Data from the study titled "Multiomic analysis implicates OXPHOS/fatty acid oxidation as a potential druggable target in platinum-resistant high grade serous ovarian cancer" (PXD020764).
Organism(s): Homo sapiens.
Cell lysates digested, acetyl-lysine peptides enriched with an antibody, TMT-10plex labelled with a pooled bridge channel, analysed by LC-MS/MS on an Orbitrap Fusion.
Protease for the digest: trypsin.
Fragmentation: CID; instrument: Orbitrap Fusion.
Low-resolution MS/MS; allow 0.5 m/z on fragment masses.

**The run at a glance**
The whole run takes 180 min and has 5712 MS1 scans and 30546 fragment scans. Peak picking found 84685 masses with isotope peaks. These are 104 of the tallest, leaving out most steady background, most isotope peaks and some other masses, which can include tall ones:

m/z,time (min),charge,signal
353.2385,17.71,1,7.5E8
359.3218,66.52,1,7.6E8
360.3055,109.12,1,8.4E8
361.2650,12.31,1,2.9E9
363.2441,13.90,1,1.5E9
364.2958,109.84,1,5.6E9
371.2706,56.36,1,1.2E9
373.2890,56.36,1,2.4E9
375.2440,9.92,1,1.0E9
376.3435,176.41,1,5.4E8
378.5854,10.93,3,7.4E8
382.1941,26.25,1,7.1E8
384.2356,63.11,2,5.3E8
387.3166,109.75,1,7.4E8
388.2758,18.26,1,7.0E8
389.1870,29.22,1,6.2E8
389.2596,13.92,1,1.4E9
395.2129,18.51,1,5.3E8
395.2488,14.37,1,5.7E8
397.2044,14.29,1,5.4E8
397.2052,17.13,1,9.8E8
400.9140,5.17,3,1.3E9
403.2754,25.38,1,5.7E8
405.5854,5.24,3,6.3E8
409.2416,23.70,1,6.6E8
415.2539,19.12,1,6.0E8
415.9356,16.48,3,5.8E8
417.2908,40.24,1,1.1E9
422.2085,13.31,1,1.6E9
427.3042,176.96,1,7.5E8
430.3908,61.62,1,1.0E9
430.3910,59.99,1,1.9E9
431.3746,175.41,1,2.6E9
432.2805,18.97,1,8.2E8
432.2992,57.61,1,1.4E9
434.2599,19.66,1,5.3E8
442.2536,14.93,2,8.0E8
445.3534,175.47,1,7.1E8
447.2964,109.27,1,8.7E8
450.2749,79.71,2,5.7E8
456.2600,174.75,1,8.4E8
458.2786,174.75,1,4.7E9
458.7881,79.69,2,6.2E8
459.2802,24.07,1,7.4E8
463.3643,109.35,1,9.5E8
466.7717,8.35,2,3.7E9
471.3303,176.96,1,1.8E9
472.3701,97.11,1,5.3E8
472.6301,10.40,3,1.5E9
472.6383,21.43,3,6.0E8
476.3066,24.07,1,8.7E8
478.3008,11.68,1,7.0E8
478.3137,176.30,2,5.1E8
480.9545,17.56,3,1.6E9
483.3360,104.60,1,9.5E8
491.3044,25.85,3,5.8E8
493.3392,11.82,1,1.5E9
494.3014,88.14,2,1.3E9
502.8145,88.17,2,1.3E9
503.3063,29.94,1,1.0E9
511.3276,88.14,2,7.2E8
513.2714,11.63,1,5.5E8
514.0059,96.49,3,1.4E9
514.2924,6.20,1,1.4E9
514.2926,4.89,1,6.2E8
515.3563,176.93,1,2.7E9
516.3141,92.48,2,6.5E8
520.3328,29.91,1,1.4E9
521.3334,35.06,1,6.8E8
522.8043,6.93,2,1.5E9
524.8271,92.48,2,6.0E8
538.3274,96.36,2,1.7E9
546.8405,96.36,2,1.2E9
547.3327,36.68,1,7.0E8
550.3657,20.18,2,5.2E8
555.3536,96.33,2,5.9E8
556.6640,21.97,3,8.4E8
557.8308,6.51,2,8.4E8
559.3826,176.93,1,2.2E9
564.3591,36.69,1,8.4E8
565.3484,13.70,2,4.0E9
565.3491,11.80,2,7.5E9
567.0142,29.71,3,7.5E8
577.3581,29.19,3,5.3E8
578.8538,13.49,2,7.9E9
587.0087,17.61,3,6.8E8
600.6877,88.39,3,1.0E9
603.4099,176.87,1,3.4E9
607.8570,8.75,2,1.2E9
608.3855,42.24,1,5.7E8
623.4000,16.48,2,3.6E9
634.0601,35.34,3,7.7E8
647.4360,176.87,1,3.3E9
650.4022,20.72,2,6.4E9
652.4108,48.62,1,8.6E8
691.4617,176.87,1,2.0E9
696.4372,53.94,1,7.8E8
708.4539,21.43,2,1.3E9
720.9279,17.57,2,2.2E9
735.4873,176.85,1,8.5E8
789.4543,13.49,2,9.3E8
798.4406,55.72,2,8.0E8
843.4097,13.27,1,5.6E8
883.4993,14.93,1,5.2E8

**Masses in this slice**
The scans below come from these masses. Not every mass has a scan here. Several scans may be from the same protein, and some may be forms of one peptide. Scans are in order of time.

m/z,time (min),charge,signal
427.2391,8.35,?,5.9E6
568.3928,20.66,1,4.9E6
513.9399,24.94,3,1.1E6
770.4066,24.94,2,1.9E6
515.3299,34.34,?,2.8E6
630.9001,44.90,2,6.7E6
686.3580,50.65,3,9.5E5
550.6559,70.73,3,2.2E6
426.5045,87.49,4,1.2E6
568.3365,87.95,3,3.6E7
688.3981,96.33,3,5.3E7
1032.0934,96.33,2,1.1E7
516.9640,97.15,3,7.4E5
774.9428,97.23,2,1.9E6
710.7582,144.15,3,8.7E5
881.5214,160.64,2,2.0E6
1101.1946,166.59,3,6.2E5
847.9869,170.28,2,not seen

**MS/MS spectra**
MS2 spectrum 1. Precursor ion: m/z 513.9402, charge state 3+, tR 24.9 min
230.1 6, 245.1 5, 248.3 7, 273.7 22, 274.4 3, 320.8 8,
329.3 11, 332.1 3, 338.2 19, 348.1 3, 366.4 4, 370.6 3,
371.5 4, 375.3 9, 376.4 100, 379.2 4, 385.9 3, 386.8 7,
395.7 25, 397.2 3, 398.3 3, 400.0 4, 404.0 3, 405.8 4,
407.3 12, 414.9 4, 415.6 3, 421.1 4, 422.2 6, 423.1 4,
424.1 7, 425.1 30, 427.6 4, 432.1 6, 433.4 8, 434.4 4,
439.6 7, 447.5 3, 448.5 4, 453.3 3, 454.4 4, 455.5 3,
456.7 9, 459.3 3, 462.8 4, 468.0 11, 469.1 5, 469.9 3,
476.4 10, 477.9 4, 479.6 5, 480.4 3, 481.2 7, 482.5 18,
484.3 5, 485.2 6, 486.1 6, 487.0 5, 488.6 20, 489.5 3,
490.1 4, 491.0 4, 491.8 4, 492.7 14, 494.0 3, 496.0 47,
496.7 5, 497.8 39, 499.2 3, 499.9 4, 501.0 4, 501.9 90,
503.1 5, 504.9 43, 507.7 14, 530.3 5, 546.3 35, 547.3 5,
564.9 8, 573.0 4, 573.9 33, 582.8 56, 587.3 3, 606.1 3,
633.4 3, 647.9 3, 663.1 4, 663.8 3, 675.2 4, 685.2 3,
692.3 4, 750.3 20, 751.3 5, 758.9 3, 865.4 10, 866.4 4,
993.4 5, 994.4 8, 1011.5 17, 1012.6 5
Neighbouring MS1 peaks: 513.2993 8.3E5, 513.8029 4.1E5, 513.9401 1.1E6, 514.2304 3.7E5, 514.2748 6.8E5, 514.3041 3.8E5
Rank 1: (tmt)-FNDGSDEK(ac)K(tmt) 0.99
Peaks accounted for: y2++ = 273.7; y3++ = 338.2; y1 = 376.4; y4++ = 395.7; b6++ = 433.4; y6++ = 468.0; b7-H2O++ = 488.6; b7++ = 497.8; y2 = 546.3; y2 isotope = 547.3; b5 = 750.3; b5 isotope = 751.3; b6 = 865.4; b6 isotope = 866.4; b7 = 994.4

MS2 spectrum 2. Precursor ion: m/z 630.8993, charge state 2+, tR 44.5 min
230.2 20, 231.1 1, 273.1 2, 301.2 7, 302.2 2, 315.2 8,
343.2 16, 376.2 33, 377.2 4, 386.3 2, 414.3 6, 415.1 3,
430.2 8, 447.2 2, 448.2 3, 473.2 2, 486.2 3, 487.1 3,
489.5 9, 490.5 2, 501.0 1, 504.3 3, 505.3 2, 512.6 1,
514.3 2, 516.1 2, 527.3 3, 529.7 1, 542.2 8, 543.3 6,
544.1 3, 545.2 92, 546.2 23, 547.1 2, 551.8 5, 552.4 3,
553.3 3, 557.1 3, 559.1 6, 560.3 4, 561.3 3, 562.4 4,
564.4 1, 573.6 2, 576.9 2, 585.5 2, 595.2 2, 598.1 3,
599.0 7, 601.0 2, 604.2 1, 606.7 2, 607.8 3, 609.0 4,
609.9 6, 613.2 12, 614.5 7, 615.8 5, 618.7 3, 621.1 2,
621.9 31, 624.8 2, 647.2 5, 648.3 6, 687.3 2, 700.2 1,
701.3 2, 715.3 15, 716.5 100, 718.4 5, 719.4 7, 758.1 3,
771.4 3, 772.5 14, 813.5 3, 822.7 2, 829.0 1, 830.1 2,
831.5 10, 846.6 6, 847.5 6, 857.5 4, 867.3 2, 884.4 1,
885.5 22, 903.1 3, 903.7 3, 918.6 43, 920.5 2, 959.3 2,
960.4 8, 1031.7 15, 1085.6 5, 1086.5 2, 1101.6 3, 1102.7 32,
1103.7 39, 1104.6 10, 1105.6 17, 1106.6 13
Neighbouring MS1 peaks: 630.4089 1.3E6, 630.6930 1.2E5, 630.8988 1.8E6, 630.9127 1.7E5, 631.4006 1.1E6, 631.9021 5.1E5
Rank 1: (tmt)-LSDK(ac)GLK(tmt) 0.98
Peaks accounted for: a1 = 315.2; b1 = 343.2; y1 = 376.2; y1 isotope = 377.2; b2 = 430.2; y2 = 489.5; y2 isotope = 490.5; b3-H2O = 527.3; b3 = 545.2; p-H2O++ = 621.9; b4 = 715.3; y4 = 716.5; b5 = 772.5; y5-H2O = 813.5; y5 = 831.5; b6 = 885.5; y6 = 918.6

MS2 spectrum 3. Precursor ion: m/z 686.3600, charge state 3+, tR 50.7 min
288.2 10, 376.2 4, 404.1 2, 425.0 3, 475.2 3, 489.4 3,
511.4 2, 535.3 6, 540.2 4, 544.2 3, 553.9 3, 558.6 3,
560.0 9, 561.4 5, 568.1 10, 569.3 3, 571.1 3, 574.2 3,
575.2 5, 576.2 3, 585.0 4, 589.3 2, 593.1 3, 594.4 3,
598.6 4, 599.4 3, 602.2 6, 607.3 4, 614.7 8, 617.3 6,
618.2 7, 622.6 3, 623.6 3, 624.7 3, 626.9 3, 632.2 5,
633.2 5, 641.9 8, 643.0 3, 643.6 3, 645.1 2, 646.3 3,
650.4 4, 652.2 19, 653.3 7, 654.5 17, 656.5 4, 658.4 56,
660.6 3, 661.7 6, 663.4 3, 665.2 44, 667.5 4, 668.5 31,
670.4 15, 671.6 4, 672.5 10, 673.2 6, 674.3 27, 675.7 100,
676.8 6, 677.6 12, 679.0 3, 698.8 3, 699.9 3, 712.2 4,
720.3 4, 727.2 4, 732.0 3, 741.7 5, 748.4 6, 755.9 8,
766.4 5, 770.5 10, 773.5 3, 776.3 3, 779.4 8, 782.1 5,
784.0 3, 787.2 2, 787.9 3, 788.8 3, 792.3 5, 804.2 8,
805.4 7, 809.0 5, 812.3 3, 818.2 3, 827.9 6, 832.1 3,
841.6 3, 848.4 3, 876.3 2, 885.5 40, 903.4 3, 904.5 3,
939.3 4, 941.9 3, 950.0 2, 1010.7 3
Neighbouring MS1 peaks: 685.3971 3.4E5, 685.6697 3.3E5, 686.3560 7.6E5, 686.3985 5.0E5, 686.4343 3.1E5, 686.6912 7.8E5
Rank 1: (tmt)-FETLQAQAGK(ac)HGDDLR 0.99
Peaks accounted for: y2 = 288.2; b8++ = 560.0; y5 = 575.2; b3 = 607.3; b12++ = 770.5; b14++ = 885.5

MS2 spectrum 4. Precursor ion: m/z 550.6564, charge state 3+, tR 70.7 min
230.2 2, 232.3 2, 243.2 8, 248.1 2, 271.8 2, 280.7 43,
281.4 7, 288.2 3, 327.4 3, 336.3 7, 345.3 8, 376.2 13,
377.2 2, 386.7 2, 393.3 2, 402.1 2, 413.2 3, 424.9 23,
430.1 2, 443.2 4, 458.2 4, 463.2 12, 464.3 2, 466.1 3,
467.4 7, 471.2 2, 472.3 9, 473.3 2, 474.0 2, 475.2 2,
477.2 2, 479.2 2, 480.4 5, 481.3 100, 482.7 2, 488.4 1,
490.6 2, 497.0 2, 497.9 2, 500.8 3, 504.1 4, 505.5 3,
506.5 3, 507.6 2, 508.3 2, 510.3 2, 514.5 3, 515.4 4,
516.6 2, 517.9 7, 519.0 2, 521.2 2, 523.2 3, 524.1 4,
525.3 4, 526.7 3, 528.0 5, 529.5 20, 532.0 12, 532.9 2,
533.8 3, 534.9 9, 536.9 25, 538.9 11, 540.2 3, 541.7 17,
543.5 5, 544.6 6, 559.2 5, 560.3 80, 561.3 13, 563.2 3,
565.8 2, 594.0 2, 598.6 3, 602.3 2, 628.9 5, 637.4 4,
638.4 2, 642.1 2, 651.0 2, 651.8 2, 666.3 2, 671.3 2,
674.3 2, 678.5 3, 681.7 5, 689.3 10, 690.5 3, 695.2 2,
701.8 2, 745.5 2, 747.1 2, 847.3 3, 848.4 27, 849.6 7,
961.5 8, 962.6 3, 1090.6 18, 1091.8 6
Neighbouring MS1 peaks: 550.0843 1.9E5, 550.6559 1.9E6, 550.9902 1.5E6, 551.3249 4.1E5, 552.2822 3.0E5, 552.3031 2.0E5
Rank 1: (tmt)-GYLDK(ac)LEPSK(tmt) 0.98
Peaks accounted for: y3++ = 280.7; y1 = 376.2; y1 isotope = 377.2; b5++ = 424.9; y2 = 463.2; y2 isotope = 464.3; b6-H2O++ = 472.3; b6++ = 481.3; b7-H2O++ = 536.9; y3 = 560.3; y3 isotope = 561.3; y4 = 689.3; y4 isotope = 690.5; b5 = 848.4; b5 isotope = 849.6; b6 = 961.5; b6 isotope = 962.6; b7 = 1090.6; b7 isotope = 1091.8

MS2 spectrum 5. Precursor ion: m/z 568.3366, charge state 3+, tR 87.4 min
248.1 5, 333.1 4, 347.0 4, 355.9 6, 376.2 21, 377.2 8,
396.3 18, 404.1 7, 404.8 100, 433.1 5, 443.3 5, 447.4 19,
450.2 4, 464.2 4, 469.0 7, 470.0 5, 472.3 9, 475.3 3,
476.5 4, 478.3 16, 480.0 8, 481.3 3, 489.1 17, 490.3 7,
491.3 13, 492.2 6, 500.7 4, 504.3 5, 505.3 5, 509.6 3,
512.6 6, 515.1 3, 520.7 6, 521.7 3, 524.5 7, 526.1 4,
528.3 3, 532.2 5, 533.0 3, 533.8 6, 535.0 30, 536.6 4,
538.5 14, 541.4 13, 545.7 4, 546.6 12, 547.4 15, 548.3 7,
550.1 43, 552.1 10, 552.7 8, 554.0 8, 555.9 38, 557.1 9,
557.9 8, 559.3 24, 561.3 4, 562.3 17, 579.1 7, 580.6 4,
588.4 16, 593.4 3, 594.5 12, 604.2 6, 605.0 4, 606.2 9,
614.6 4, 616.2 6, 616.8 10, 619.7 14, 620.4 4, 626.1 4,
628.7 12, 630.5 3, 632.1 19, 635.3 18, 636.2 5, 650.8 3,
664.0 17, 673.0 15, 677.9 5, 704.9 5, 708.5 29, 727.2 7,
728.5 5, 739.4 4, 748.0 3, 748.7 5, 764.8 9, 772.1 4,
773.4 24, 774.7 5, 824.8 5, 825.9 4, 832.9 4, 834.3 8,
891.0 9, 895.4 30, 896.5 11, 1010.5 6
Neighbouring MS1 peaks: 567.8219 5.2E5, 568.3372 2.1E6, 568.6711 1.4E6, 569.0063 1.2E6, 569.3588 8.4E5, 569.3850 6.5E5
Rank 1: (tmt)-RGHIDFIYLALR 0.99
Peaks accounted for: b5++ = 404.8; b2 = 443.3; y4 = 472.3; b6++ = 478.3; b7++ = 535.0; y9++ or b3-H2O = 562.3; b8++ = 616.8; y5 = 635.3; y5 isotope = 636.2; b9-H2O++ = 664.0; b9++ = 673.0; b10++ = 708.5; b11++ = 764.8; y7 = 895.4; y7 isotope = 896.5; y8 = 1010.5

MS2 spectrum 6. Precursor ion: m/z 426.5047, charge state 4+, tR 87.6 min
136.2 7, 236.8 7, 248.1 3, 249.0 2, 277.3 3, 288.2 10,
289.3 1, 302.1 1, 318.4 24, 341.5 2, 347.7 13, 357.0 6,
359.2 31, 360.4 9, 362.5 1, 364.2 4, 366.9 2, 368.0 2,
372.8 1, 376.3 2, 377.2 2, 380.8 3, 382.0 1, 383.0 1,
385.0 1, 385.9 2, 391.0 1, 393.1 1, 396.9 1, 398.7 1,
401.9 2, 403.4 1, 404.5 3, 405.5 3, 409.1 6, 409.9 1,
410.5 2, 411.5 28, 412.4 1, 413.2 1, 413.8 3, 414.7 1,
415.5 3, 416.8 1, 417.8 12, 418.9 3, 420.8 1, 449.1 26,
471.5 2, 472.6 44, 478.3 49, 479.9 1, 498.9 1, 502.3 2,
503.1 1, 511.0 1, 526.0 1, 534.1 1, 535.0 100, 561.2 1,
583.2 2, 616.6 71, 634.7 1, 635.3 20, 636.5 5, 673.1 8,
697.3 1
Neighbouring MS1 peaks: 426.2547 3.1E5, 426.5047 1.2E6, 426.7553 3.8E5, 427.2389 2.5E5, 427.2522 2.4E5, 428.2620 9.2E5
The same neutral mass as scan 5, in a different charge state and at about the same time. Shared peaks include scan 5's b6++, b7++, b8++, b9++ and y5.
Rank 1: (tmt)-RGHIDFIYLALR 0.98
Peaks accounted for: Imm-Y = 136.2; y4++ = 236.8; y2 = 288.2; y5++ = 318.4; y3 = 359.2; y3 isotope = 360.4; b8+++ = 411.5; b9+++ = 449.1; y4 or b10+++ = 472.6; b6++ = 478.3; b7++ = 535.0; b8++ = 616.6; y5 = 635.3; b9++ = 673.1

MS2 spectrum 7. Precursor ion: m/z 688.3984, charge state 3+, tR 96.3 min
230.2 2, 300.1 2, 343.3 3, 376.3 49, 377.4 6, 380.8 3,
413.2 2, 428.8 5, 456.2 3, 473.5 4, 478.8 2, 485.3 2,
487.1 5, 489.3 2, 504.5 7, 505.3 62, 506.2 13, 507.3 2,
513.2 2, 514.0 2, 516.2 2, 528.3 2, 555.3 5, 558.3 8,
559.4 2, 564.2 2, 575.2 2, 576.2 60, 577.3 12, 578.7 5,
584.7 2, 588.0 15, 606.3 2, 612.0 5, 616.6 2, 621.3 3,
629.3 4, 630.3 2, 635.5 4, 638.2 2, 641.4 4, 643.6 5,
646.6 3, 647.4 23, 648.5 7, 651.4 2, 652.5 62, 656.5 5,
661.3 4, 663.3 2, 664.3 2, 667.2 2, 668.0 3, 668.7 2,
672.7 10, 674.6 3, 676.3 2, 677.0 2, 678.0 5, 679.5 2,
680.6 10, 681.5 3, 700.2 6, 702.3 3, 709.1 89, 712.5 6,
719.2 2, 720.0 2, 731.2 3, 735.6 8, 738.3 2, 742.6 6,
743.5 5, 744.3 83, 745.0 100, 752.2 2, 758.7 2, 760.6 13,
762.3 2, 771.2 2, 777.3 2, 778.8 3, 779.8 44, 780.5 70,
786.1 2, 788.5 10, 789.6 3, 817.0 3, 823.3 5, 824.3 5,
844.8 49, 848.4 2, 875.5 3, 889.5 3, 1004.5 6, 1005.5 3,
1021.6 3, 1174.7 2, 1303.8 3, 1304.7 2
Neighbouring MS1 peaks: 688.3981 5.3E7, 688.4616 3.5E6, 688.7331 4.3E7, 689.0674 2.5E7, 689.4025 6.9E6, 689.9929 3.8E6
Rank 1: (tmt)-LLGQFSEK(ac)ELAAEK(tmt) 0.99
Peaks accounted for: b1 = 343.3; y1 = 376.3; y1 isotope = 377.4; y5++ = 380.8; a3 = 485.3; y2 = 505.3; y2 isotope = 506.2; y3-H2O = 558.3; y3-H2O isotope = 559.4; y3 = 576.2; y3 isotope = 577.3; b8++ = 588.0; b4 = 641.4; y4 = 647.4; y4 isotope = 648.5; b9++ = 652.5; b10++ = 709.1; b11-H2O++ = 735.6; b11++ = 744.3; y5 = 760.6; b12++ = 779.8; b5 = 788.5; b5 isotope = 789.6; b13++ = 844.8; b6 = 875.5; y6 = 889.5; b7 = 1004.5; b7 isotope = 1005.5; b8 = 1174.7; b9 = 1303.8; b9 isotope = 1304.7

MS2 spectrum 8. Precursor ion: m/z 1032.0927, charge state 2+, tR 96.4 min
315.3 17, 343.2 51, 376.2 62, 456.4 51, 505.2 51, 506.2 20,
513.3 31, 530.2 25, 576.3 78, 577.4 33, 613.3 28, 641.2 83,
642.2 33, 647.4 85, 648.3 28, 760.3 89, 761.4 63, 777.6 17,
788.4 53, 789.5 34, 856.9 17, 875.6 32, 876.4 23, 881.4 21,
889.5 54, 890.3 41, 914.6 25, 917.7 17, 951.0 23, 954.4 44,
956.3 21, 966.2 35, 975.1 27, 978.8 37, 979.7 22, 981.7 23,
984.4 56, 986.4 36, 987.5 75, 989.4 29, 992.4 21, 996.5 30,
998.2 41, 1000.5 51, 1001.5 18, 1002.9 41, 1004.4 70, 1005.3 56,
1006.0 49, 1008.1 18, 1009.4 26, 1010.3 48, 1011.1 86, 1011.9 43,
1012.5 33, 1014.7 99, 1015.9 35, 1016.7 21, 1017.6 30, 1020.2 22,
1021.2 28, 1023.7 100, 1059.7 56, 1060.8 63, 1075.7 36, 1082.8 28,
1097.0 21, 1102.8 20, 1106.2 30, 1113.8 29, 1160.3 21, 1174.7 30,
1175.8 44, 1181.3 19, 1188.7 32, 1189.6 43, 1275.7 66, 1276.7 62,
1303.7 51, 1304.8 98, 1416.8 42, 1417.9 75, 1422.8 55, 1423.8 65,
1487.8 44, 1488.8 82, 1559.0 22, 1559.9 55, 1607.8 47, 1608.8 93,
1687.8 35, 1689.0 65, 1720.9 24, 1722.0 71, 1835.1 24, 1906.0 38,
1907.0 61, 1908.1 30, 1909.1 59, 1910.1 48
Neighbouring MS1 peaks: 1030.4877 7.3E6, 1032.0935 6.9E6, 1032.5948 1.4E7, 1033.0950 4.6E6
The same neutral mass as scan 7, at another charge and at about the same time. Recurring here: that scan's b8, b9, y1, y2, y3, y4, y5 and y6.
Rank 1: (tmt)-LLGQFSEK(ac)ELAAEK(tmt) 0.99
Peaks accounted for: a1 = 315.3; b1 = 343.2; y1 = 376.2; b2 = 456.4; y2 = 505.2; y2 isotope = 506.2; b3 = 513.3; y7++ = 530.2; y3 = 576.3; y3 isotope = 577.4; a4 = 613.3; b4 = 641.2; b4 isotope = 642.2; y4 = 647.4; y4 isotope = 648.3; y5 = 760.3; b5 = 788.4; b5 isotope = 789.5; b6 = 875.6; b6 isotope = 876.4; y6 = 889.5; b7 = 1004.4; b7 isotope = 1005.3; y7 = 1059.7; b8 = 1174.7; y8 = 1188.7; y9 = 1275.7; y9 isotope = 1276.7; b9 = 1303.7; b10 = 1416.8; y10 = 1422.8; b11 = 1487.8; b12 = 1559.0; y12 = 1607.8; b13 = 1687.8; y13 = 1720.9

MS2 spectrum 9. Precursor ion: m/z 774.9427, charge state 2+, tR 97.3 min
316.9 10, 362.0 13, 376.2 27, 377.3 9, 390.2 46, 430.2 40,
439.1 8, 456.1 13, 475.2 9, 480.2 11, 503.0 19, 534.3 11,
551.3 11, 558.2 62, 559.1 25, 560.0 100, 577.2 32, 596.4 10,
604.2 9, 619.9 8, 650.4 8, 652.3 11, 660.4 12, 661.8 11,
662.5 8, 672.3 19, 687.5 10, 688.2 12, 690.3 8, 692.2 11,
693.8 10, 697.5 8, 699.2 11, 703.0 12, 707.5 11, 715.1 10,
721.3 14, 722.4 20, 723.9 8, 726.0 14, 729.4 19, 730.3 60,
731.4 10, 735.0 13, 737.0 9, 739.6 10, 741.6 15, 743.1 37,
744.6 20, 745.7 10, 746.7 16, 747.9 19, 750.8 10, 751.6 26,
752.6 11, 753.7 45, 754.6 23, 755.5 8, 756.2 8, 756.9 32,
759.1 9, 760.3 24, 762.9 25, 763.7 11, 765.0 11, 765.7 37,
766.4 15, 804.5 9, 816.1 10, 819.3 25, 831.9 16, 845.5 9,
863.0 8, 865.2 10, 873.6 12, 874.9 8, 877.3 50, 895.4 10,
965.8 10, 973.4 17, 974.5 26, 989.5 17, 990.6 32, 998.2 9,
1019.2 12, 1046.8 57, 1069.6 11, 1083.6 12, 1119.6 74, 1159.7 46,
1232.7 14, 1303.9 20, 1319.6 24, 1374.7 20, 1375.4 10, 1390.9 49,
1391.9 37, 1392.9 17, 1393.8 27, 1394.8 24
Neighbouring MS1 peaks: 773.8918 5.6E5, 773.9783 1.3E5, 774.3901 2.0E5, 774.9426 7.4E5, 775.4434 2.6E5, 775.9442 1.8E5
Rank 1: (tmt)-C(cam)LGK(ac)FIEIAAR 0.99
Peaks accounted for: b1 = 390.2; y4 = 430.2; a2 = 475.2; b2 = 503.0; b3 = 560.0; y6 = 672.3; b4 = 730.3; b4 isotope = 731.4; p-H2O++ = 765.7; y7 = 819.3; b5 = 877.3; b6-NH3 = 973.4; y8 = 989.5; b6 = 990.6; y9 = 1046.8; b7 = 1119.6; y10 = 1159.7; b8 = 1232.7; b10 = 1374.7

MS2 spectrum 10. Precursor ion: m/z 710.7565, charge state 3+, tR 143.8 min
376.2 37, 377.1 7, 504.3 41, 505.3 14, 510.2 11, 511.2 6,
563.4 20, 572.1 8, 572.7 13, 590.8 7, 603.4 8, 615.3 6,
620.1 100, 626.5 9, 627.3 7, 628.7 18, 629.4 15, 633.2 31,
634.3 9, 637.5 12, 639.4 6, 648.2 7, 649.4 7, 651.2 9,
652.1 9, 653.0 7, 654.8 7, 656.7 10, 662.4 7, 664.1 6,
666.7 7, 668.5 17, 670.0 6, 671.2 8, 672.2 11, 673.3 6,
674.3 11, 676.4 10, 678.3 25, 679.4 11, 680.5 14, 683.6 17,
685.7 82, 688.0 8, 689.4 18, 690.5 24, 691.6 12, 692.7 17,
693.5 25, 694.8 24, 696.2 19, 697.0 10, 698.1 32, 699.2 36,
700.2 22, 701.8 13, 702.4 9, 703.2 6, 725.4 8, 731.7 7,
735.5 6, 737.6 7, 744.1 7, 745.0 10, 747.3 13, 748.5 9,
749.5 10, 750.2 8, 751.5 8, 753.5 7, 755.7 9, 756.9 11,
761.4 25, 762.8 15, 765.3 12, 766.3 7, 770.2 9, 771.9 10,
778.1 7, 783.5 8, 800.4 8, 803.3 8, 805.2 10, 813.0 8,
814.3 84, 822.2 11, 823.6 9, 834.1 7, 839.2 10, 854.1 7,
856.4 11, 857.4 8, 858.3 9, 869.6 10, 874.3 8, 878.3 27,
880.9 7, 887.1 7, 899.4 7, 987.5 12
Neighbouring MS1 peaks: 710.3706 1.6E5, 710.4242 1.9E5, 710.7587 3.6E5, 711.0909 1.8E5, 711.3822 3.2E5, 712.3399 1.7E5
Rank 1: (tmt)-LLETK(ac)WTLLQEQK(tmt) 0.90
Peaks accounted for: y1 = 376.2; y1 isotope = 377.1; y2 = 504.3; y2 isotope = 505.3; y3-H2O = 615.3; b8-H2O++ = 620.1; y3 = 633.2; y3 isotope = 634.3; b9++ = 685.7; b10++ = 749.5; y4 = 761.4; b11++ = 814.3; b5 = 856.4; y5 = 874.3; y6 = 987.5

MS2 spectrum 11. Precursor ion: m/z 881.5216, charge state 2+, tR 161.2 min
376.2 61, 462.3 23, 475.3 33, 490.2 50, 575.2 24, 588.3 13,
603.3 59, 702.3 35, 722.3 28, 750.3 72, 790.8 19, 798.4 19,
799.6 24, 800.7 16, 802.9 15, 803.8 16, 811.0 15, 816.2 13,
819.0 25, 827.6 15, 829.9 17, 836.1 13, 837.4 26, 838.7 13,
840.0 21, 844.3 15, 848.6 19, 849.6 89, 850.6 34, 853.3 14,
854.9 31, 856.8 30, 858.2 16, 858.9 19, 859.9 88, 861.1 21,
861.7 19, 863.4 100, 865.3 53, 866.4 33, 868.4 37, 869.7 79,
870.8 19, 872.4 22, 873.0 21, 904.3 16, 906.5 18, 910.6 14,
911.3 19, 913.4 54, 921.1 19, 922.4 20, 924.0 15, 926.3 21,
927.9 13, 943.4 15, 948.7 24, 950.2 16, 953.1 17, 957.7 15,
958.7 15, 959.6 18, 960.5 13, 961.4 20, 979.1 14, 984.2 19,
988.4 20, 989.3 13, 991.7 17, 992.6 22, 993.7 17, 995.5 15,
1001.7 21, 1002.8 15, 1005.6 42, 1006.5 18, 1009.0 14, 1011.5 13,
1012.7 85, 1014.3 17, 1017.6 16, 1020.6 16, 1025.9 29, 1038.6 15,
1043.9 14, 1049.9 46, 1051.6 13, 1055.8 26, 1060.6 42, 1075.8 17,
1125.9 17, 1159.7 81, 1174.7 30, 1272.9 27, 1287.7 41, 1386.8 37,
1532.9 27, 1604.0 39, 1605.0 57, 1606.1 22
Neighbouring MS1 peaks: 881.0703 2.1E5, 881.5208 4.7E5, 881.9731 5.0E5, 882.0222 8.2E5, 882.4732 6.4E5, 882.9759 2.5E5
Rank 1: (tmt)-PYLFYFNIVK(tmt) 0.99
Peaks accounted for: y1 = 376.2; a2 = 462.3; y2 = 475.3; b2 = 490.2; a3 = 575.2; y3 = 588.3; b3 = 603.3; y4 = 702.3; a4 = 722.3; b4 = 750.3; y5 = 849.6; y5 isotope = 850.6; p-H2O++ = 872.4; b5 = 913.4; y6-NH3 = 995.5; y6 = 1012.7; b6 = 1060.6; y7 = 1159.7; b7 = 1174.7; y8 = 1272.9; b8 = 1287.7; b9 = 1386.8

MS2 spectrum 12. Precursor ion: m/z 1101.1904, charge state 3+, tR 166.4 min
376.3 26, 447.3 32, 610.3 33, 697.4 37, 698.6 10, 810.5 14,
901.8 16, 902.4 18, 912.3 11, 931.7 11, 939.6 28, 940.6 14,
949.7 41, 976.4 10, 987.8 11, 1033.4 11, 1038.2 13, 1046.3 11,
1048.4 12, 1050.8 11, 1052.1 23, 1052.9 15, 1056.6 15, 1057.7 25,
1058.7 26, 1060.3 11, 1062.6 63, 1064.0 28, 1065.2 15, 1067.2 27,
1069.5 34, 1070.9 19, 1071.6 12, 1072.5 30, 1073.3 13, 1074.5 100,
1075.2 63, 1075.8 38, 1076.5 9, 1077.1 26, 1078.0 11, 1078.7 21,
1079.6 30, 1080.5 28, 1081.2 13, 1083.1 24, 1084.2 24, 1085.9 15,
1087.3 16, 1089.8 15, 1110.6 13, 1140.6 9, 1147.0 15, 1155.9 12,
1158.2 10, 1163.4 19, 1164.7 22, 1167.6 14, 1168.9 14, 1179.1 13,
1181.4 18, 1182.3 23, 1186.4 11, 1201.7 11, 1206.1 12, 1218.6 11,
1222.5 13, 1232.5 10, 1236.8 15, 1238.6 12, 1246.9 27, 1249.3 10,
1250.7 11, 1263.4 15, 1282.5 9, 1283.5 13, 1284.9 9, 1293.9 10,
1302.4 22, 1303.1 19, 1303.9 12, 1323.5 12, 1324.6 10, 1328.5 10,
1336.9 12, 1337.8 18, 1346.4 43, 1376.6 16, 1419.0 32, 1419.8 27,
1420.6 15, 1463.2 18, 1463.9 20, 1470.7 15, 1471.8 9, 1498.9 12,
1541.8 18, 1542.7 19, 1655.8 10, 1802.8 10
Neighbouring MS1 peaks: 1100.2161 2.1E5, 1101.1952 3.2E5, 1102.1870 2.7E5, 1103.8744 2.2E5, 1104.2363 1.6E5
Rank 1: (tmt)-FDENDVITC(cam)FANFESDEVELSYAK(tmt) as its M+1 isotope 0.75
Peaks accounted for: y1 = 376.3; y2 = 447.3; y3 = 610.3; y4 = 697.4; y4 isotope = 698.6; y5 = 810.5; b13++ = 902.4; y6 = 939.6; y6 isotope = 940.6; b7 = 1062.6; y16++ = 1069.5; y8 = 1167.6; y20++ = 1283.5; b20++ = 1303.1; b9 = 1323.5; b9 isotope = 1324.6; b21++ = 1346.4; b22-H2O++ = 1419.0; b10 = 1470.7; b10 isotope = 1471.8; b11 = 1541.8; b11 isotope = 1542.7; b12 = 1655.8; b13 = 1802.8

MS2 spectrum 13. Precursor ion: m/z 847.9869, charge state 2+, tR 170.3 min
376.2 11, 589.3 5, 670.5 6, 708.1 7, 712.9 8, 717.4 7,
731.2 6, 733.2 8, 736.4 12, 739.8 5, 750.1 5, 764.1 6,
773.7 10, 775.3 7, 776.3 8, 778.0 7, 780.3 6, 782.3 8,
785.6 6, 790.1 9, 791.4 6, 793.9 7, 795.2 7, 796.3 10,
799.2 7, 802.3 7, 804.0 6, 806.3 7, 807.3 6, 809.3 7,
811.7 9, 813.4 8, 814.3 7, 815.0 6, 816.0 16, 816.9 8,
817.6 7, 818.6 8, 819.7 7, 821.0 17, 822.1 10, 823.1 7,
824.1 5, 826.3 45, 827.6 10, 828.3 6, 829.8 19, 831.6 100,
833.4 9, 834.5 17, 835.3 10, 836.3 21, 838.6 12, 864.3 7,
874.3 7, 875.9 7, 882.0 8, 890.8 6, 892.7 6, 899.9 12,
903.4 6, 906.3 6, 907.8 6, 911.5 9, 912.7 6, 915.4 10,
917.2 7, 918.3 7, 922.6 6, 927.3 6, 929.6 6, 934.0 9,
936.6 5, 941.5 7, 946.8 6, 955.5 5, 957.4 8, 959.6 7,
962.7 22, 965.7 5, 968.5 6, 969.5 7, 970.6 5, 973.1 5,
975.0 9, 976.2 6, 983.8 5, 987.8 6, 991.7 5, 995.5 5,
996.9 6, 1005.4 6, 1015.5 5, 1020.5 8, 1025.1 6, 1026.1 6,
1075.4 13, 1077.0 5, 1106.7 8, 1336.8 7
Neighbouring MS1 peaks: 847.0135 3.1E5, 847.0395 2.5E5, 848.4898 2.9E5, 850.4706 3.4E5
Rank 1: (tmt)-ETEFLLIQIFGR 0.30
Peaks accounted for: b3 = 589.3; b4 = 736.4; b5-H2O = 831.6; y8 = 959.6; b6 = 962.7; b7 = 1075.4; y9 = 1106.7; y11 = 1336.8

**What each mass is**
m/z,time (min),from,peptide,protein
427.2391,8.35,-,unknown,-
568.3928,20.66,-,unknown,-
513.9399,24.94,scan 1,(tmt)-FNDGSDEK(ac)K(tmt),ATP5F1A
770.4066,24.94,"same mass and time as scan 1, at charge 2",(tmt)-FNDGSDEK(ac)K(tmt),ATP5F1A
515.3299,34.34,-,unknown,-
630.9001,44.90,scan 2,(tmt)-LSDK(ac)GLK(tmt),HNRNPU
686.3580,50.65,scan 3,(tmt)-FETLQAQAGK(ac)HGDDLR,KRT7 (or a close relative)
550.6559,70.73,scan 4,(tmt)-GYLDK(ac)LEPSK(tmt),ATP5F1A
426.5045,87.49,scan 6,(tmt)-RGHIDFIYLALR,ECSIT
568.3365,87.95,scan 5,(tmt)-RGHIDFIYLALR,ECSIT
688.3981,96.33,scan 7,(tmt)-LLGQFSEK(ac)ELAAEK(tmt),BLVRA
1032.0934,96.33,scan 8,(tmt)-LLGQFSEK(ac)ELAAEK(tmt),BLVRA
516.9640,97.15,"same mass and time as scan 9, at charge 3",(tmt)-C(cam)LGK(ac)FIEIAAR,HNRNPU
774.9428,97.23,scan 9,(tmt)-C(cam)LGK(ac)FIEIAAR,HNRNPU
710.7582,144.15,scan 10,(tmt)-LLETK(ac)WTLLQEQK(tmt),KRT7 (or a close relative)
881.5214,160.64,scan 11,(tmt)-PYLFYFNIVK(tmt),SLC44A2
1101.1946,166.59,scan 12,(tmt)-FDENDVITC(cam)FANFESDEVELSYAK(tmt) as its M+1 isotope (uncertain),"HNRNPU, if the peptide is right"
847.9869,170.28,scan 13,(tmt)-ETEFLLIQIFGR (only a guess),"ECSIT, if the peptide is right"

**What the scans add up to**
- Scans 1 and 4: 2 peptides of ATP synthase F(1) complex subunit alpha, mitochondrial (ATP5F1A, P25705). These scans cover residues 232-240 and 494-503 of its 553 residues.
- Scans 2 and 9: 2 peptides of Heterogeneous nuclear ribonucleoprotein U (HNRNPU, Q00839). These scans cover residues 25-31 and 562-572 of its 825 residues. Scan 12 may belong here too.
- Scans 3 and 10: 2 peptides of Keratin, type II cytoskeletal 7 (KRT7, P08729). These scans cover residues 118-130 and 287-302 of its 469 residues.